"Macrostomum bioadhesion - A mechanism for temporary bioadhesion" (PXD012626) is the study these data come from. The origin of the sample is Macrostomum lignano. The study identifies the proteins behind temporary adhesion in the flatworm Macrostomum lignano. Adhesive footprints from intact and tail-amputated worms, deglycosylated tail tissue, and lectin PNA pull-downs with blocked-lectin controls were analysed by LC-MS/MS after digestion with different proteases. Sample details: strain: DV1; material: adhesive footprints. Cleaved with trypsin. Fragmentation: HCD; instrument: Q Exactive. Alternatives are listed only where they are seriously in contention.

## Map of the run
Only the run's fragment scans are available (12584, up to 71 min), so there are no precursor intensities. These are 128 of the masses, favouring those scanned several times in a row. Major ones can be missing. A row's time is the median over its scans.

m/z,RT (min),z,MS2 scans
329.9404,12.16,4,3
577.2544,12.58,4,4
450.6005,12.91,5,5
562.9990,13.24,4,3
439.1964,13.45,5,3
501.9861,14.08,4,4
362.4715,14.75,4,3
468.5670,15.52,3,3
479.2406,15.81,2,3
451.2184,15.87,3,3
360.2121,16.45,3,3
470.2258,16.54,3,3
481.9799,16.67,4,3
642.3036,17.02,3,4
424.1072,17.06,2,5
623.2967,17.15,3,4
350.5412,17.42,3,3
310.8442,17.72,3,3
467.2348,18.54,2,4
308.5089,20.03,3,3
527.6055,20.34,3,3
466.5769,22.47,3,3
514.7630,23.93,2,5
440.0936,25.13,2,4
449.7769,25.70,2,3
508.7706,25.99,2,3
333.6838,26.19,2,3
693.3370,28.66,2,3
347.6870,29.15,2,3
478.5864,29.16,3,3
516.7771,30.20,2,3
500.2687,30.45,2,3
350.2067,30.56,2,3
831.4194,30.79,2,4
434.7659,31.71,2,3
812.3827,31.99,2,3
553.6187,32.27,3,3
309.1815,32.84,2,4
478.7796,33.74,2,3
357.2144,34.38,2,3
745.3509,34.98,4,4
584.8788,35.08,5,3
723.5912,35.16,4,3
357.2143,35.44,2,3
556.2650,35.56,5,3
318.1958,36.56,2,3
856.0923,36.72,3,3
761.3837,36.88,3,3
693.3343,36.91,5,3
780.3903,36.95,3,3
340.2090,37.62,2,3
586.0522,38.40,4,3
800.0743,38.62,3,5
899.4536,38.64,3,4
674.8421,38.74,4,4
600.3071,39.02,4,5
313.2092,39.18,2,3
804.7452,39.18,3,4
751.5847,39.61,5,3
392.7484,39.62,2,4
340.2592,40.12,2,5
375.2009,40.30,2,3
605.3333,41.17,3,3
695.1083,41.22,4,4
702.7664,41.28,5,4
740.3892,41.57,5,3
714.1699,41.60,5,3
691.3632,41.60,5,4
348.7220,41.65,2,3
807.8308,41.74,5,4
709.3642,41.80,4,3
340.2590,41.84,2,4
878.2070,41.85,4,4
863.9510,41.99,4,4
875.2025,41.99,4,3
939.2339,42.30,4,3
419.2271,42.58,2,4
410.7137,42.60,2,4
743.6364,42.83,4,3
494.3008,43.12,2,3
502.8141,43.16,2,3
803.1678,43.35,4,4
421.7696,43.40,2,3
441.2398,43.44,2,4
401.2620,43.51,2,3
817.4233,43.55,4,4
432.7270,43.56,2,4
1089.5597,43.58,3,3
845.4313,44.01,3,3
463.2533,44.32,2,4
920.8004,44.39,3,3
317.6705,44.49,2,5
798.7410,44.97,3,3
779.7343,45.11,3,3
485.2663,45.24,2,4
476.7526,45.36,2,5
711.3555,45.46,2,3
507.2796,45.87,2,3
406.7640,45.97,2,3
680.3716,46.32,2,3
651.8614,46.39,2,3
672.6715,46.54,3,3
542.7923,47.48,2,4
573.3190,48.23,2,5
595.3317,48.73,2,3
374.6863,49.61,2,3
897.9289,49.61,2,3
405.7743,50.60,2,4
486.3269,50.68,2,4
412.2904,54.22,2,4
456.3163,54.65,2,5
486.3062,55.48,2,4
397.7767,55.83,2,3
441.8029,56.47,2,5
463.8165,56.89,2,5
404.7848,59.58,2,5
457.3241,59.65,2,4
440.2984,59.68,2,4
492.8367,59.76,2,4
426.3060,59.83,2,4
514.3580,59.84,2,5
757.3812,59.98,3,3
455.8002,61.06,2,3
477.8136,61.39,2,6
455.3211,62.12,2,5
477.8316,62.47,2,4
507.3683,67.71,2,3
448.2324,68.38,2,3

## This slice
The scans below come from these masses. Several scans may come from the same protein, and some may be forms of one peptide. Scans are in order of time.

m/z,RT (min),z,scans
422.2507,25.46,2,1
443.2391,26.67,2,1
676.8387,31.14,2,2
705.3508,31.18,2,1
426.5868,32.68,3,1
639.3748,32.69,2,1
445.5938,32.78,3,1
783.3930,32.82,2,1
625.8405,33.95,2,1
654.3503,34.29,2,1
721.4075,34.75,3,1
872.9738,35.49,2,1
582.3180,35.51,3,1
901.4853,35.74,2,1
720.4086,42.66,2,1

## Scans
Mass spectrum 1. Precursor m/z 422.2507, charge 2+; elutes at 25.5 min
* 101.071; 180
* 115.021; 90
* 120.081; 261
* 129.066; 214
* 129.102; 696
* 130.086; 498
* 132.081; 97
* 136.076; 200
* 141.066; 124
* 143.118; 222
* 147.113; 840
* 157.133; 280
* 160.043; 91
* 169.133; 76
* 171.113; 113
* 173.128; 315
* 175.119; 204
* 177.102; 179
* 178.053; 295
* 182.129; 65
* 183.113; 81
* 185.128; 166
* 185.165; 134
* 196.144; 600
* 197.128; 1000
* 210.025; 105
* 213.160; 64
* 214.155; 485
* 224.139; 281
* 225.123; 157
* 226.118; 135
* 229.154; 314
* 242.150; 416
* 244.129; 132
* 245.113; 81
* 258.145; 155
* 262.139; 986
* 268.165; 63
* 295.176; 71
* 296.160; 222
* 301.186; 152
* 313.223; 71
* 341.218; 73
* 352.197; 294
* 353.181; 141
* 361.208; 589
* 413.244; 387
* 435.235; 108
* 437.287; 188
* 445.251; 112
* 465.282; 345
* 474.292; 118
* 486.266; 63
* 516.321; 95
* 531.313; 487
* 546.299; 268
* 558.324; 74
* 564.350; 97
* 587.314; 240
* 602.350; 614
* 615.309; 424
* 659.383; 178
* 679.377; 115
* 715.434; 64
Labelled peaks:
y1+	147.11
y2+	262.14
y3+	361.21
y4+	474.29
y5+	531.31
y6+	602.35
y7+	715.43
b2+	242.15
y1-H2O+	129.10
y1-NH3+	130.09
y2-H2O+	244.13
y2-NH3+	245.11
b2-H2O+	224.14
b2-NH3+	225.12
b3-H2O+	295.18
b3-NH3+	296.16
b4-H2O+	352.20
b4-NH3+	353.18
b5-H2O+	465.28
b6-H2O+	564.35
b7-H2O+	679.38
a1+	101.07
a2+	214.16
p-H2O++	413.24
internal AG	129.07
internal GI-CO	143.12
internal LA-CO	157.13
internal GI	171.11
internal LA	185.13
internal IV-CO	185.17
internal IV	213.16
internal AGIV	341.22
Best match: QLAGIVDK
Conf.: secure, 99%
Protein: VWFA domain-containing protein (A0A1I8G8D6)

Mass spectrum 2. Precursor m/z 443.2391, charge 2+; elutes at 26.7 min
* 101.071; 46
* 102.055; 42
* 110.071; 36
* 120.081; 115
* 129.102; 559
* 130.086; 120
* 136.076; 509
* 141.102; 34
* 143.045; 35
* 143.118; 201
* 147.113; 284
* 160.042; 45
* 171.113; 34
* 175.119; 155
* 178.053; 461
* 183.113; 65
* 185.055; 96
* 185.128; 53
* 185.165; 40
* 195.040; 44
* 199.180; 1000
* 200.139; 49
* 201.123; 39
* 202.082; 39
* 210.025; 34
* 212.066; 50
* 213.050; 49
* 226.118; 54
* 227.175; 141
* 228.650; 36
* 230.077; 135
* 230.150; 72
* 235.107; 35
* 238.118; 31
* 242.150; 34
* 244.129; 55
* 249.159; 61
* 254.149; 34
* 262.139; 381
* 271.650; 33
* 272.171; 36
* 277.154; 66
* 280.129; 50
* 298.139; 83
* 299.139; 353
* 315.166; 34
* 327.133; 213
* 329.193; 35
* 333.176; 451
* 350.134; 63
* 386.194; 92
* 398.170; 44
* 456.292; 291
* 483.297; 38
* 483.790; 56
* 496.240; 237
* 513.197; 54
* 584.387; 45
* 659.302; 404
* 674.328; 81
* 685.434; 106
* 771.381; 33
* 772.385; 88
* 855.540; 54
Labelled peaks:
y1+	147.11
y2+	262.14
y3+	333.18
y4+	496.24
y5+	659.30
y6+	772.39
b2+	227.18
y1-H2O+	129.10
y1-NH3+	130.09
y2-H2O+	244.13
y3-H2O+	315.17
a2+	199.18
internal YA	235.11
internal IY-CO	249.16
internal IY	277.15
internal YY-CO	299.14
internal YY	327.13
internal YAD	350.13
internal YYA	398.17
internal YYAD	513.20
imm. Y	136.08
Best match: LIYYADK
Conf.: secure, 99%
Protein: VWFA domain-containing protein (A0A1I8G8D6)

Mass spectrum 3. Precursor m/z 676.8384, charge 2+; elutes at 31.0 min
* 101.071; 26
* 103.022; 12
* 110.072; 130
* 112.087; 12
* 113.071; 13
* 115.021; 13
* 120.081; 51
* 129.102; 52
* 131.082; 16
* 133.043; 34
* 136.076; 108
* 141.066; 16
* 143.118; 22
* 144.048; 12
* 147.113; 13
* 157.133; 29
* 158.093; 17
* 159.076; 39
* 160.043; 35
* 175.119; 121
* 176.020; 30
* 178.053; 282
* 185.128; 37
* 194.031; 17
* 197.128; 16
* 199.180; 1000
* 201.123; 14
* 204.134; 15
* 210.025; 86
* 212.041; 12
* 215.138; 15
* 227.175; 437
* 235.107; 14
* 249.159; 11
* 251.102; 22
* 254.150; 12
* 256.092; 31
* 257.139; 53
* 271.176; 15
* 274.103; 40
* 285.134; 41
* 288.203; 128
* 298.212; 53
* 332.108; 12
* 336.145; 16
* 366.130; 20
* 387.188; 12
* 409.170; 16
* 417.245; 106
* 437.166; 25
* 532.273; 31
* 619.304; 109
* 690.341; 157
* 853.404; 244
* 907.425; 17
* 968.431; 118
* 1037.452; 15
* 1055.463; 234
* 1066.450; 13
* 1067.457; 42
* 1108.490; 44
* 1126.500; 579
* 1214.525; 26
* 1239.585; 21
Labelled peaks:
y1+	175.12
y2+	288.20
y3+	417.25
y4+	532.27
y5+	619.30
y6+	690.34
y7+	853.40
y8+	968.43
y9+	1055.46
y10+	1126.50
y11+	1239.59
b2+	227.18
b3+	298.21
y1-NH3+	158.09
y2-NH3+	271.18
y9-H2O+	1037.45
y10-H2O+	1108.49
a2+	199.18
internal AS-CO	131.08
internal AS-H2O	141.07
internal IA-CO	157.13
internal AS	159.08
internal IA	185.13
internal YA	235.11
internal ASD-H2O	256.09
internal ASD	274.10
internal SDE	332.11
internal SDY	366.13
internal IASD	387.19
internal ASDY	437.17
imm. R-NH3	112.09
imm. Y	136.08
Best match: LIASDYASDEIR
Conf.: secure, 99%
Protein: VWFA domain-containing protein (A0A1I8G8D6)

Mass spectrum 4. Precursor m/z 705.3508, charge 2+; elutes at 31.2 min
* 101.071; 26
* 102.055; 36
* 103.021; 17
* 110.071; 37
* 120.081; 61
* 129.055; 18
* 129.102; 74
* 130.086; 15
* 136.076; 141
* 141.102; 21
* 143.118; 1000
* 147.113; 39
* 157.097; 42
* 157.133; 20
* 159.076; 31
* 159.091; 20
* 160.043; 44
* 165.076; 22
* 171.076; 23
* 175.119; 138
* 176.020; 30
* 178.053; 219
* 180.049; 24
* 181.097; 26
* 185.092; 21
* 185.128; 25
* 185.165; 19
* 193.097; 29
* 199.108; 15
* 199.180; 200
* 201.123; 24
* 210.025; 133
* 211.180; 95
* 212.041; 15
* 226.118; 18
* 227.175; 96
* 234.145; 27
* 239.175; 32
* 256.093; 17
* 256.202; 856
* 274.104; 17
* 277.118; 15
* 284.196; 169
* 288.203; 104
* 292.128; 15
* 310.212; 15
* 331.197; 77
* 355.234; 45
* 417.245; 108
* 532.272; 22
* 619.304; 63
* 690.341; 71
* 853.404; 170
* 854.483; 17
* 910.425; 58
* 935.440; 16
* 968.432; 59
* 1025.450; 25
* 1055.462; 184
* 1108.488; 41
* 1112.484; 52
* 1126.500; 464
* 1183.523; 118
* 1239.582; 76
Relative to scan 3, the neutral mass is about 57.02 Da heavier. Recurring here: scan 3's y4+, y5+, y6+, y7+, y8+, y9+, y10+ and y11+. Moved by the same mass: scan 3's b2+ to 284.20, b3+ to 355.23.
Labelled peaks:
y1+	175.12
y2+	288.20
y3+	417.25
y4+	532.27
y5+	619.30
y6+	690.34
y7+	853.40
y8+	968.43
y9+	1055.46
y10+	1126.50
y11+	1239.58
b2+	284.20
b3+	355.23
y10-H2O+	1108.49
a1+	143.12
a2+	256.20
internal IA-CO	157.13
internal AS	159.08
internal IA	185.13
internal ASD-H2O	256.09
internal ASD	274.10
imm. E	102.06
imm. Y	136.08
Best match: (cam)-LIASDYASDEIR
Conf.: favoured, 75%
Protein: VWFA domain-containing protein (A0A1I8G8D6), if the peptide is right

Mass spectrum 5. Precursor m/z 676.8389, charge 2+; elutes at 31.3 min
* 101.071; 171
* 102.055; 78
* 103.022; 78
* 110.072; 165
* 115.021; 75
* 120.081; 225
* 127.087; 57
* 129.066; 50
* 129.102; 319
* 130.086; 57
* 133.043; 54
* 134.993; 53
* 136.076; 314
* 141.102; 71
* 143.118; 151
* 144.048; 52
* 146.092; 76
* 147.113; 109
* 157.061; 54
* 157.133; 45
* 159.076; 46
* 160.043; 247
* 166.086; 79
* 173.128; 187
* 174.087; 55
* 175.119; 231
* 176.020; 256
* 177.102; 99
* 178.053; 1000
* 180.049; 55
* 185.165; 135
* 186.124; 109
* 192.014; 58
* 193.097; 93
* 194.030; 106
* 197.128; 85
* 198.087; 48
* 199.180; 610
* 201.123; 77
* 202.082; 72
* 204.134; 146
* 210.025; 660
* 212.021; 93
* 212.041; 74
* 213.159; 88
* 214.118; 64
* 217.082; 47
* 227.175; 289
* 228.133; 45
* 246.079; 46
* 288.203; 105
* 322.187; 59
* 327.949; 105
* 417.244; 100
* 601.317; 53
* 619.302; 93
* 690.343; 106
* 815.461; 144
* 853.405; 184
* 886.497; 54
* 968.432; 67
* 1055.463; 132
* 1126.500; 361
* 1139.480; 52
Same precursor as scan 3 and at about the same time. Shared peaks include that scan's y2+, y3+, y5+, y6+, y7+, y8+, y9+ and y10+.
Labelled peaks:
y1+	175.12
y2+	288.20
y3+	417.24
y5+	619.30
y6+	690.34
y7+	853.41
y8+	968.43
y9+	1055.46
y10+	1126.50
b2+	227.18
a2+	199.18
imm. E	102.06
imm. Y	136.08
Best match: LIASDYASDEIR
Conf.: secure, 99%
Protein: VWFA domain-containing protein (A0A1I8G8D6)

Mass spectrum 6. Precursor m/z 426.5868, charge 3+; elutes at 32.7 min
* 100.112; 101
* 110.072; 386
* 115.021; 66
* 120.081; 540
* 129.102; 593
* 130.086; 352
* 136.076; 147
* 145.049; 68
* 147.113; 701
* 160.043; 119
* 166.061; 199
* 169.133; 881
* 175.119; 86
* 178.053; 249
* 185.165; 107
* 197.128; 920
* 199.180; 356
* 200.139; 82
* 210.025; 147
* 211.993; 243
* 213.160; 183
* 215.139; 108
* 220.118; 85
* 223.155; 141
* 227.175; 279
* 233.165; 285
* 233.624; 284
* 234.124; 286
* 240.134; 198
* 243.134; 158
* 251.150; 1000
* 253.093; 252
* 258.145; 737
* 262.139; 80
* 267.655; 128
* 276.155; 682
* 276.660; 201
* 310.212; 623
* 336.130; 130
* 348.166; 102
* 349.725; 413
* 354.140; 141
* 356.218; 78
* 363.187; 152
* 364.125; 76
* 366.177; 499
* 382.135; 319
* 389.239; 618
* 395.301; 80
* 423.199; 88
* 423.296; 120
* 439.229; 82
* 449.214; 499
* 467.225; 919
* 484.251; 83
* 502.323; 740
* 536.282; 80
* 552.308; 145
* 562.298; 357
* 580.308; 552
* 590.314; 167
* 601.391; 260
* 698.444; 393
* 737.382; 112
Labelled peaks:
y1+	147.11
y2+	276.16
y3+	389.24
y4+	502.32
y5+	601.39
y6+	698.44
y6++	349.73
b2+	251.15
b3+	366.18
b4+	467.23
b5+	580.31
y1-H2O+	129.10
y1-NH3+	130.09
y2-H2O+	258.15
b3-H2O+	348.17
b4-H2O+	449.21
b5-H2O+	562.30
a2+	223.16
a4+	439.23
internal PV-CO	169.13
internal VI-CO	185.17
internal PV	197.13
internal II-CO	199.18
internal VI	213.16
internal TI	215.14
internal II	227.18
internal IE	243.13
internal HD	253.09
internal IPV	310.21
internal HDT-H2O	336.13
internal HDT	354.14
internal IIE	356.22
internal IPVI	423.30
imm. H	110.07
Best match: LHDTIPVIIEK
Conf.: secure, 99%
Protein: VWFA domain-containing protein (A0A1I8G8D6)

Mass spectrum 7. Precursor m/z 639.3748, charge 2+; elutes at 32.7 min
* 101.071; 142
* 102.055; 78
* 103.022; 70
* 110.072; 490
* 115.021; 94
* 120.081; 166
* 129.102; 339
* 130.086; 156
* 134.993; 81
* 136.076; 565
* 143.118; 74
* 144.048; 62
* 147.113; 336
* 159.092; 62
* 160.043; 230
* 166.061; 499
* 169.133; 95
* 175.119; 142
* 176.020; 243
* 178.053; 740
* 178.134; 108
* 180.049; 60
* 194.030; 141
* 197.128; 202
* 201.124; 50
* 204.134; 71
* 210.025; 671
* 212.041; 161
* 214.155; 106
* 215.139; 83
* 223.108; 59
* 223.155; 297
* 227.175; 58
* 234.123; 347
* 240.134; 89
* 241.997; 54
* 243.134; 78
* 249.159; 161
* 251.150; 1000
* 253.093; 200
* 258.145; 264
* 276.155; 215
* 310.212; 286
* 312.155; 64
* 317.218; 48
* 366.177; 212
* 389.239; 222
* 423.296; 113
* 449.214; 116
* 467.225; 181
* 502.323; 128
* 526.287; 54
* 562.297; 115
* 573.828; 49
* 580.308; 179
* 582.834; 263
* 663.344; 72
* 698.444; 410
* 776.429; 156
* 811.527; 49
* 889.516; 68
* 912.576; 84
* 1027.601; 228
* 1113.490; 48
The same neutral mass as scan 6, in a different charge state and at about the same time. Recurring here: scan 6's b3+, b4+, b5+, y1+, y2+, y3+, y4+ and y6+.
Labelled peaks:
y1+	147.11
y2+	276.16
y3+	389.24
y4+	502.32
y6+	698.44
y7+	811.53
y8+	912.58
y9+	1027.60
y10++	582.83
b2+	251.15
b3+	366.18
b4+	467.23
b5+	580.31
b7+	776.43
b8+	889.52
y1-H2O+	129.10
y1-NH3+	130.09
y2-H2O+	258.15
y10-H2O++	573.83
b4-H2O+	449.21
b5-H2O+	562.30
a2+	223.16
internal PV-CO	169.13
internal PV	197.13
internal TI	215.14
internal II	227.18
internal IE	243.13
internal HD	253.09
internal IPV	310.21
internal IPVI	423.30
imm. E	102.06
imm. H	110.07
Best match: LHDTIPVIIEK
Conf.: secure, 99%
Protein: VWFA domain-containing protein (A0A1I8G8D6)

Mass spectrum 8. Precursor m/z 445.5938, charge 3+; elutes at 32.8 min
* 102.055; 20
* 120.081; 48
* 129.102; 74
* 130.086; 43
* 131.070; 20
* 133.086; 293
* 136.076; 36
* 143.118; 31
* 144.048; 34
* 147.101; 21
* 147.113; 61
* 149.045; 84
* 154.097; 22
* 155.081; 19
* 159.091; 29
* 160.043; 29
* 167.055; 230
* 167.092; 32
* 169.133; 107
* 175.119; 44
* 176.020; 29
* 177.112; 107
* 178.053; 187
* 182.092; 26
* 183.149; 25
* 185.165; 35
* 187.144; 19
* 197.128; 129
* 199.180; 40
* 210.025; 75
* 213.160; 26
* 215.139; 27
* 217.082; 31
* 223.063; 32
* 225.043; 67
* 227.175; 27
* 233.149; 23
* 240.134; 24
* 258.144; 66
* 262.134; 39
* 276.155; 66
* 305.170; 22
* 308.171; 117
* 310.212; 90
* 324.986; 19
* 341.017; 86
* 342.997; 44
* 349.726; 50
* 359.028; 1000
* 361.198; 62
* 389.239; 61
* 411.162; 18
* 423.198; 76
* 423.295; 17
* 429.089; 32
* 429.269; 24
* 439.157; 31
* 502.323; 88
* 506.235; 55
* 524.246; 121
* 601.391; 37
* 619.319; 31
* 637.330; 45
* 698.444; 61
Labelled peaks:
y1+	147.11
y2+	276.16
y3+	389.24
y4+	502.32
y5+	601.39
y6+	698.44
y6++	349.73
b2+	308.17
b3+	423.20
b4+	524.25
b5+	637.33
y1-H2O+	129.10
y1-NH3+	130.09
y2-H2O+	258.14
b4-H2O+	506.24
b5-H2O+	619.32
a1+	143.12
internal IPV	310.21
internal IPVI	423.30
imm. E	102.06
Best match: (cam)-LHDTIPVIIEK
Conf.: uncertain, 50%
Lower-ranked matches: LH(cam)DTIPVIIEK (outside chance, 25%)
Protein: VWFA domain-containing protein (A0A1I8G8D6), if the peptide is right

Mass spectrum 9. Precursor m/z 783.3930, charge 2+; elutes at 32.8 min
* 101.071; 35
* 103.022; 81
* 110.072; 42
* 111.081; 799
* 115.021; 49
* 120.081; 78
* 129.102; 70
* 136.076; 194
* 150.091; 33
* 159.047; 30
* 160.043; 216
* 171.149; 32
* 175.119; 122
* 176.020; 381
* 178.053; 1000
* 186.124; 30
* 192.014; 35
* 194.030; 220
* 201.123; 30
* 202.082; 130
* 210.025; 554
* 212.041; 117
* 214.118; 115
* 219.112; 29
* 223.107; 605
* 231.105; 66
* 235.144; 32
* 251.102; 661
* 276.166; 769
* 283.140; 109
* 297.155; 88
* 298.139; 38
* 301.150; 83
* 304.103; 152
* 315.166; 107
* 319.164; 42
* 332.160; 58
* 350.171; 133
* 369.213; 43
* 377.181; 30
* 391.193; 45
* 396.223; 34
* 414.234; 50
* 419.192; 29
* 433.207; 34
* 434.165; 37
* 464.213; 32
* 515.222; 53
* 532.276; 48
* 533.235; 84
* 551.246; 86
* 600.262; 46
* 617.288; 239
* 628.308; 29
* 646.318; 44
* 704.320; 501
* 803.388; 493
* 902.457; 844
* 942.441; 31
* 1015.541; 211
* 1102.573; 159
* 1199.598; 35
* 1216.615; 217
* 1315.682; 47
Labelled peaks:
y1+	175.12
y2+	276.17
y3+	391.19
y5+	617.29
y6+	704.32
y7+	803.39
y8+	902.46
y9+	1015.54
y10+	1102.57
y11+	1216.62
y12+	1315.68
b2+	251.10
b3+	350.17
b4+	464.21
b5+	551.25
y5-NH3+	600.26
y11-NH3+	1199.60
b3-H2O+	332.16
b5-H2O+	533.24
b6-H2O+	646.32
a2+	223.11
internal VN-CO	186.12
internal SI	201.12
internal NS	202.08
internal VN	214.12
internal VNS-H2O	283.14
internal NSI-H2O	297.16
internal VNS	301.15
internal NSI	315.17
internal YVN	377.18
internal VNSI	414.23
imm. Y	136.08
Best match: SYVNSIVVSPEDTR
Conf.: secure, 99%
Protein: VWFA domain-containing protein (A0A1I8G8D6)

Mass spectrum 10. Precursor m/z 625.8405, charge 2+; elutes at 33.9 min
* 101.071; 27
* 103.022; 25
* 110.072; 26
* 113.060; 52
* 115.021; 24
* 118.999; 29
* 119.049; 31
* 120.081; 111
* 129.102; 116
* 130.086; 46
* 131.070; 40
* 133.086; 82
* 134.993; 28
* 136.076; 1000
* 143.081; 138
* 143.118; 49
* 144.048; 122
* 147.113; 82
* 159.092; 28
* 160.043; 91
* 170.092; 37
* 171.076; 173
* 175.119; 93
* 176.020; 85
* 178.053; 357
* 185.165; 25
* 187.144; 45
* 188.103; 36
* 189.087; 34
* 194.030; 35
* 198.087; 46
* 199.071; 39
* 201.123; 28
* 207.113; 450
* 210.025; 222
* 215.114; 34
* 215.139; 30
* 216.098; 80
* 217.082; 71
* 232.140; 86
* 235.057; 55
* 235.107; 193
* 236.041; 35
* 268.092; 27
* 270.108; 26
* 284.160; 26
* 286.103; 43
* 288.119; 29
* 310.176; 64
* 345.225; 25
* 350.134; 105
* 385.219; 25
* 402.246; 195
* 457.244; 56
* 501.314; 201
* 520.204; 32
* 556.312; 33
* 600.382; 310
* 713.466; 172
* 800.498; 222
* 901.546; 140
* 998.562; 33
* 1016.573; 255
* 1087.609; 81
Labelled peaks:
y1+	175.12
y2+	232.14
y3+	345.23
y4+	402.25
y5+	501.31
y6+	600.38
y7+	713.47
y8+	800.50
y9+	901.55
y10+	1016.57
y11+	1087.61
b2+	235.11
b3+	350.13
y2-NH3+	215.11
y4-NH3+	385.22
y10-H2O+	998.56
b5-H2O+	520.20
a2+	207.11
internal TS-H2O	171.08
internal TS	189.09
internal DT-H2O	199.07
internal SI	201.12
internal DT	217.08
internal ADT-H2O	270.11
internal ADT	288.12
imm. Y	136.08
Best match: YADTSIVVGIGR
Conf.: secure, 99%
Protein: VWFA domain-containing protein (A0A1I8G8D6)

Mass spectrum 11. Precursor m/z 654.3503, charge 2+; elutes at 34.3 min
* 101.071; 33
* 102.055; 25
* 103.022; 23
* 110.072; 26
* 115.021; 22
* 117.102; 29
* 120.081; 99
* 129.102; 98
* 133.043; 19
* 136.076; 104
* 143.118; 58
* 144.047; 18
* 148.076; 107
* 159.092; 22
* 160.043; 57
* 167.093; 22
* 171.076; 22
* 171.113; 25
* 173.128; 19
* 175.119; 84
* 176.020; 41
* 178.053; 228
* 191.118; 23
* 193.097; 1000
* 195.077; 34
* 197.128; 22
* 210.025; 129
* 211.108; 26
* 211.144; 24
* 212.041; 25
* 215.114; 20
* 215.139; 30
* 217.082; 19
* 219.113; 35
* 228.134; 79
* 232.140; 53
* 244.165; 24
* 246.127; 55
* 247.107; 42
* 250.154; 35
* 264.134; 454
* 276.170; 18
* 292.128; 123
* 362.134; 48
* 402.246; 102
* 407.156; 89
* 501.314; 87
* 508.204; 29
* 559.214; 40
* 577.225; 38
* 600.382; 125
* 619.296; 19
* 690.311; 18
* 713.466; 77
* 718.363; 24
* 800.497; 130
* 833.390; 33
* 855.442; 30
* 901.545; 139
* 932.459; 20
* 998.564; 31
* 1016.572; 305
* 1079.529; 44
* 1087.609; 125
Against scan 10, the neutral mass is about 57.02 Da heavier. Recurring here: scan 10's y4+, y5+, y6+, y7+, y8+, y9+, y10+ and y11+. Moved by the same mass: that scan's b2+ to 292.13, b3+ to 407.16.
Labelled peaks:
y1+	175.12
y2+	232.14
y4+	402.25
y5+	501.31
y6+	600.38
y7+	713.47
y8+	800.50
y9+	901.55
y10+	1016.57
y11+	1087.61
b2+	292.13
b3+	407.16
b4+	508.20
y2-NH3+	215.11
y10-H2O+	998.56
b5-H2O+	577.23
b6-H2O+	690.31
a1+	193.10
a2+	264.13
internal GI-CO	143.12
internal GI	171.11
internal DT	217.08
internal GIG	228.13
imm. Y	136.08
Best match: (cam)-YADTSIVVGIGR
Conf.: probable, 85%
Protein: VWFA domain-containing protein (A0A1I8G8D6)

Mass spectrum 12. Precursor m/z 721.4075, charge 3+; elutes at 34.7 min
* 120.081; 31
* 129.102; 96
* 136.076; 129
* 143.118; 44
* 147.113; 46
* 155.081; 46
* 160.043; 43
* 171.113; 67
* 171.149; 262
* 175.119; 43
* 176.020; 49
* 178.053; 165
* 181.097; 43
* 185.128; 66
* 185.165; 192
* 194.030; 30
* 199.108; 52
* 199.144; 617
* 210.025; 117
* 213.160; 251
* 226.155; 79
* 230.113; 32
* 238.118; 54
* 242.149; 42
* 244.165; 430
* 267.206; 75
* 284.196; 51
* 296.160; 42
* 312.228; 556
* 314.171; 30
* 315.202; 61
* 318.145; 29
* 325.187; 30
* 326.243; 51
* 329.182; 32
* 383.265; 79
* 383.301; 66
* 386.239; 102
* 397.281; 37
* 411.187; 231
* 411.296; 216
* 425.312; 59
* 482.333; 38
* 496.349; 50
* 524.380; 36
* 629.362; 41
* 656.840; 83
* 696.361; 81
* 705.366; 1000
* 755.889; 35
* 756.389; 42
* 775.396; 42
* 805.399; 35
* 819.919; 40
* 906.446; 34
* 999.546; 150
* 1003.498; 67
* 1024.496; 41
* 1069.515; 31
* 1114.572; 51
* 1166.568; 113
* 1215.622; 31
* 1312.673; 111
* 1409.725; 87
Labelled peaks:
y1+	147.11
y2+	244.17
y3+	315.20
y4+	386.24
y6+	629.36
y10+	999.55
y11+	1114.57
y12+	1215.62
y13+	1312.67
y13++	656.84
y14+	1409.73
y14++	705.37
y15++	755.89
y17++	819.92
b2+	199.14
b3+	312.23
b4+	411.30
b5+	524.38
y1-H2O+	129.10
y2-H2O+	226.16
y14-H2O++	696.36
y16-H2O++	775.40
a2+	171.15
a4+	383.30
internal TP-CO	171.11
internal TP-H2O	181.10
internal IA	185.13
internal VI-CO	185.17
internal TP	199.11
internal VI	213.16
internal AGT	230.11
internal IAG	242.15
internal VIA	284.20
internal TPP	296.16
internal EAI	314.17
internal IVI	326.24
internal IVIA	397.28
internal PPTN(deam)	411.19
internal VIVI	425.31
y15++ isotope	756.39
Best match: VVIVIAGTPPTN(deam)GEAIKDAAPK
Conf.: secure, 99%
Protein: VWFA domain-containing protein (A0A1I8G8D6)

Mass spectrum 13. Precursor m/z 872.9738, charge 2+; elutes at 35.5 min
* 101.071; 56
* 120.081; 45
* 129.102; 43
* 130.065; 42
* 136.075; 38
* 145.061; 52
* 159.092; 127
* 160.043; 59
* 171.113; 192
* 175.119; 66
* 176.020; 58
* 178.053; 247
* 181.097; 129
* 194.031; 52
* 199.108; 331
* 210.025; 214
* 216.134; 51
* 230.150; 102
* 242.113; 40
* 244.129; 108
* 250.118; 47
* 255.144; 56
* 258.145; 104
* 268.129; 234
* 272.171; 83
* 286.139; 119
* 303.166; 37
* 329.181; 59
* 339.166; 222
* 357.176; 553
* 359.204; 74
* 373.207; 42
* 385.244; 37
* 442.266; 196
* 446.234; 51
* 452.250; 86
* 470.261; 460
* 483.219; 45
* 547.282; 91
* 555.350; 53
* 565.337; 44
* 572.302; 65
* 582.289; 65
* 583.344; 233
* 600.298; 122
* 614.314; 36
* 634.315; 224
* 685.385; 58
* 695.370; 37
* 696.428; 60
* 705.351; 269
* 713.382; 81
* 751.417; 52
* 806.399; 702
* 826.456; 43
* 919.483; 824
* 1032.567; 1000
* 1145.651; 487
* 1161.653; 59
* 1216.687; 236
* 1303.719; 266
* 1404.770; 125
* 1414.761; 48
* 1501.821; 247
Labelled peaks:
y1+	175.12
y2+	272.17
y3+	359.20
y4+	446.23
y5+	547.28
y6+	634.32
y7+	705.35
y8+	806.40
y9+	919.48
y10+	1032.57
y11+	1145.65
y12+	1216.69
y13+	1303.72
y14+	1404.77
y15+	1501.82
y15++	751.42
b2+	145.06
b3+	244.13
b7+	600.30
b8+	713.38
y2-NH3+	255.14
b7-H2O+	582.29
b8-H2O+	695.37
a3+	216.13
a7+	572.30
a8+	685.39
internal PT-CO	171.11
internal PT-H2O	181.10
internal PT	199.11
internal PTS-H2O	268.13
internal PTS	286.14
internal PTSA	357.18
internal TSAI	373.21
internal SAII	385.24
internal PTSAI	470.26
internal PTSAII	583.34
Best match: SGVPTSAIIITASTSSPR
Conf.: secure, 99%
Protein: VWFA domain-containing protein (A0A1I8G8D6)

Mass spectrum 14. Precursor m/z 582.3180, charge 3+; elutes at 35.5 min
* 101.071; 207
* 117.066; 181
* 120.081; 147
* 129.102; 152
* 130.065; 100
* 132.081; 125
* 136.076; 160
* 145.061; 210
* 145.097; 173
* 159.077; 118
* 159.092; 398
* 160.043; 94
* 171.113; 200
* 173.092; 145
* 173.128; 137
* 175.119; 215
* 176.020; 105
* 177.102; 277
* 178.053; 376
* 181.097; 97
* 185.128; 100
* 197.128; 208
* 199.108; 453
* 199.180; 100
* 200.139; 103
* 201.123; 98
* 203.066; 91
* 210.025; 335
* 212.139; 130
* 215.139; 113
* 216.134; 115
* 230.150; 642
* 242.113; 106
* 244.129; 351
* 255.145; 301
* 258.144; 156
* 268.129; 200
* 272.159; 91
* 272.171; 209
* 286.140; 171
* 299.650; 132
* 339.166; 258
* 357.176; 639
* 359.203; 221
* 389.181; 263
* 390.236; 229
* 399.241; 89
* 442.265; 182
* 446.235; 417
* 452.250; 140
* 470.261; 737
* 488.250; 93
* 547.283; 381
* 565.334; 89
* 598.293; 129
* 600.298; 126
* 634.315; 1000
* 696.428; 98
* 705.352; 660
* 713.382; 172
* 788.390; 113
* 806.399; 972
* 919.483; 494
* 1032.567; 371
Same neutral mass as scan 13, in a different charge state and at about the same time. The peaks in common include scan 13's y3+, y4+, y5+, y6+, y7+, y8+, y9+ and y10+.
Labelled peaks:
y1+	175.12
y2+	272.17
y3+	359.20
y4+	446.24
y5+	547.28
y6+	634.32
y7+	705.35
y8+	806.40
y9+	919.48
y10+	1032.57
b2+	145.06
b3+	244.13
b7+	600.30
b8+	713.38
y2-NH3+	255.15
y8-H2O+	788.39
a2+	117.07
a3+	216.13
internal TA-CO	145.10
internal SA	159.08
internal PT-CO	171.11
internal TA	173.09
internal PT-H2O	181.10
internal AI	185.13
internal VP	197.13
internal PT	199.11
internal IT	215.14
internal PTS-H2O	268.13
internal SAI	272.16
internal PTS	286.14
internal PTSA	357.18
internal PTSAI	470.26
Best match: SGVPTSAIIITASTSSPR
Conf.: secure, 99%
Protein: VWFA domain-containing protein (A0A1I8G8D6)

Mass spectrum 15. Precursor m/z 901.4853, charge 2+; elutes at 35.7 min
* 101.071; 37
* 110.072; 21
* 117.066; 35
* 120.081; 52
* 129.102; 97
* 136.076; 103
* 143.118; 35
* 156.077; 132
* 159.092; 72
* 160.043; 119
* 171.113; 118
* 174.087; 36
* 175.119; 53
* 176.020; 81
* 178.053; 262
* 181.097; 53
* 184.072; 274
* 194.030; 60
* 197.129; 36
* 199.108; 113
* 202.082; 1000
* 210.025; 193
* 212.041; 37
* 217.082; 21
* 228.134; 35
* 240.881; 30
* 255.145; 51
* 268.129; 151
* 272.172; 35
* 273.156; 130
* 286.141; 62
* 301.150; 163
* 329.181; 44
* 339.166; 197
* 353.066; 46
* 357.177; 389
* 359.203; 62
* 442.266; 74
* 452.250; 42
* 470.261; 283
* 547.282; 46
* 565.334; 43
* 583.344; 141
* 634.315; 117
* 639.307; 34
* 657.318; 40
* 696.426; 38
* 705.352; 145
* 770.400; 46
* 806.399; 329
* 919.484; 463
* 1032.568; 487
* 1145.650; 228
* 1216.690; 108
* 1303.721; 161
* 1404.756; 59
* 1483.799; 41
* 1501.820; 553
Against scan 13, the neutral mass is about 57.02 Da heavier. Recurring here: that scan's y8+, y9+, y10+, y11+, y12+, y13+, y14+ and y15+. Moved by the same mass: scan 13's b2+ to 202.08, b3+ to 301.15, b7+ to 657.32, b8+ to 770.40.
Labelled peaks:
y1+	175.12
y2+	272.17
y3+	359.20
y5+	547.28
y6+	634.32
y7+	705.35
y8+	806.40
y9+	919.48
y10+	1032.57
y11+	1145.65
y12+	1216.69
y13+	1303.72
y14+	1404.76
y15+	1501.82
b2+	202.08
b3+	301.15
b7+	657.32
b8+	770.40
y2-NH3+	255.15
y15-H2O+	1483.80
b2-H2O+	184.07
b7-H2O+	639.31
a1+	117.07
a2+	174.09
a3+	273.16
internal PT-CO	171.11
internal PT-H2O	181.10
internal VP	197.13
internal PT	199.11
internal PTS-H2O	268.13
internal PTS	286.14
internal PTSA	357.18
internal PTSAI	470.26
internal PTSAII	583.34
Best match: (cam)-SGVPTSAIIITASTSSPR
Conf.: favoured, 70%
Protein: VWFA domain-containing protein (A0A1I8G8D6), if the peptide is right

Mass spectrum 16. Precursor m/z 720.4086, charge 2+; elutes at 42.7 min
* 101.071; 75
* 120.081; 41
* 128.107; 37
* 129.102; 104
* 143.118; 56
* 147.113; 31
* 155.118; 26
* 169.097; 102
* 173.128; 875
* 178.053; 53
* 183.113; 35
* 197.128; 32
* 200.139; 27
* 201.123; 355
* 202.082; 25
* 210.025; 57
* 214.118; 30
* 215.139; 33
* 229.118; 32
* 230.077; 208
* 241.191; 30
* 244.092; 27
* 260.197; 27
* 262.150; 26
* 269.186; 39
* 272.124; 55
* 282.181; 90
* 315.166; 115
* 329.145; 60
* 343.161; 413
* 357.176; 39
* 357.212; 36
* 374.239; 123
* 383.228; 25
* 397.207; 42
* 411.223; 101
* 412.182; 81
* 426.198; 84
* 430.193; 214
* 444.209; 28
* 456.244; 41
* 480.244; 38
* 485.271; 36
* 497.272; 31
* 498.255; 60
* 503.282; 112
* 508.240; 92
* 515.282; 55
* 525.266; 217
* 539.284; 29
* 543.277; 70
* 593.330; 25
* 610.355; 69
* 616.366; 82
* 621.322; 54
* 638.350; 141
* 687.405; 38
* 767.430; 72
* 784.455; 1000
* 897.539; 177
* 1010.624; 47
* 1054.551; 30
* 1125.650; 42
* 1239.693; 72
Labelled peaks:
y1+	147.11
y2+	260.20
y3+	374.24
y4+	503.28
y5+	616.37
y6+	687.41
y7+	784.46
y8+	897.54
y9+	1010.62
y10+	1125.65
y11+	1239.69
b2+	201.12
b3+	315.17
b4+	430.19
b5+	543.28
y1-H2O+	129.10
y3-NH3+	357.21
y4-H2O+	485.27
y7-NH3+	767.43
b2-H2O+	183.11
b4-H2O+	412.18
b5-H2O+	525.27
b6-H2O+	638.35
a2+	173.13
a5+	515.28
internal PA	169.10
internal ND-CO	202.08
internal VN	214.12
internal DL	229.12
internal ND	230.08
internal EN	244.09
internal IPA	282.18
internal VND	329.15
internal NDL	343.16
internal IEN	357.18
internal PAIE	411.22
internal NDLI	456.24
Best match: TVNDLIPAIENLK
Conf.: secure, 99%
Protein: VWFA domain-containing protein (A0A1I8G8D6)

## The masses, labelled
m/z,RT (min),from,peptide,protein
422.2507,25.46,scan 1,QLAGIVDK,VWFA domain-containing protein (A0A1I8G8D6)
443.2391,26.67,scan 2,LIYYADK,VWFA domain-containing protein (A0A1I8G8D6)
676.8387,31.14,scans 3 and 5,LIASDYASDEIR,VWFA domain-containing protein (A0A1I8G8D6)
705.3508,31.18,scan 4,(cam)-LIASDYASDEIR (uncertain),"VWFA domain-containing protein (A0A1I8G8D6), if the peptide is right"
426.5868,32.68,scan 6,LHDTIPVIIEK,VWFA domain-containing protein (A0A1I8G8D6)
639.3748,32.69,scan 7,LHDTIPVIIEK,VWFA domain-containing protein (A0A1I8G8D6)
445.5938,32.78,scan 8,(cam)-LHDTIPVIIEK (only a guess),"VWFA domain-containing protein (A0A1I8G8D6), if the peptide is right"
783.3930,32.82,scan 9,SYVNSIVVSPEDTR,VWFA domain-containing protein (A0A1I8G8D6)
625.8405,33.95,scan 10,YADTSIVVGIGR,VWFA domain-containing protein (A0A1I8G8D6)
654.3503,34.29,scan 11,(cam)-YADTSIVVGIGR,VWFA domain-containing protein (A0A1I8G8D6)
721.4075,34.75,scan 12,VVIVIAGTPPTN(deam)GEAIKDAAPK,VWFA domain-containing protein (A0A1I8G8D6)
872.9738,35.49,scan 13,SGVPTSAIIITASTSSPR,VWFA domain-containing protein (A0A1I8G8D6)
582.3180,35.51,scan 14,SGVPTSAIIITASTSSPR,VWFA domain-containing protein (A0A1I8G8D6)
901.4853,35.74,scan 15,(cam)-SGVPTSAIIITASTSSPR (uncertain),"VWFA domain-containing protein (A0A1I8G8D6), if the peptide is right"
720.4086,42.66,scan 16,TVNDLIPAIENLK,VWFA domain-containing protein (A0A1I8G8D6)

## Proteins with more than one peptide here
- Scans 1, 2, 3, 5, 6, 7, 9, 10, 11, 12, 13, 14 and 16: 9 peptides of VWFA domain-containing protein (A0A1I8G8D6). These scans cover residues 3587-3598, 3607-3618, 3624-3631, 3726-3739, 3760-3772, 3802-3830, 3864-3874 and 3911-3928 of its 6131 residues. Scans 4, 8 and 15 may belong here too.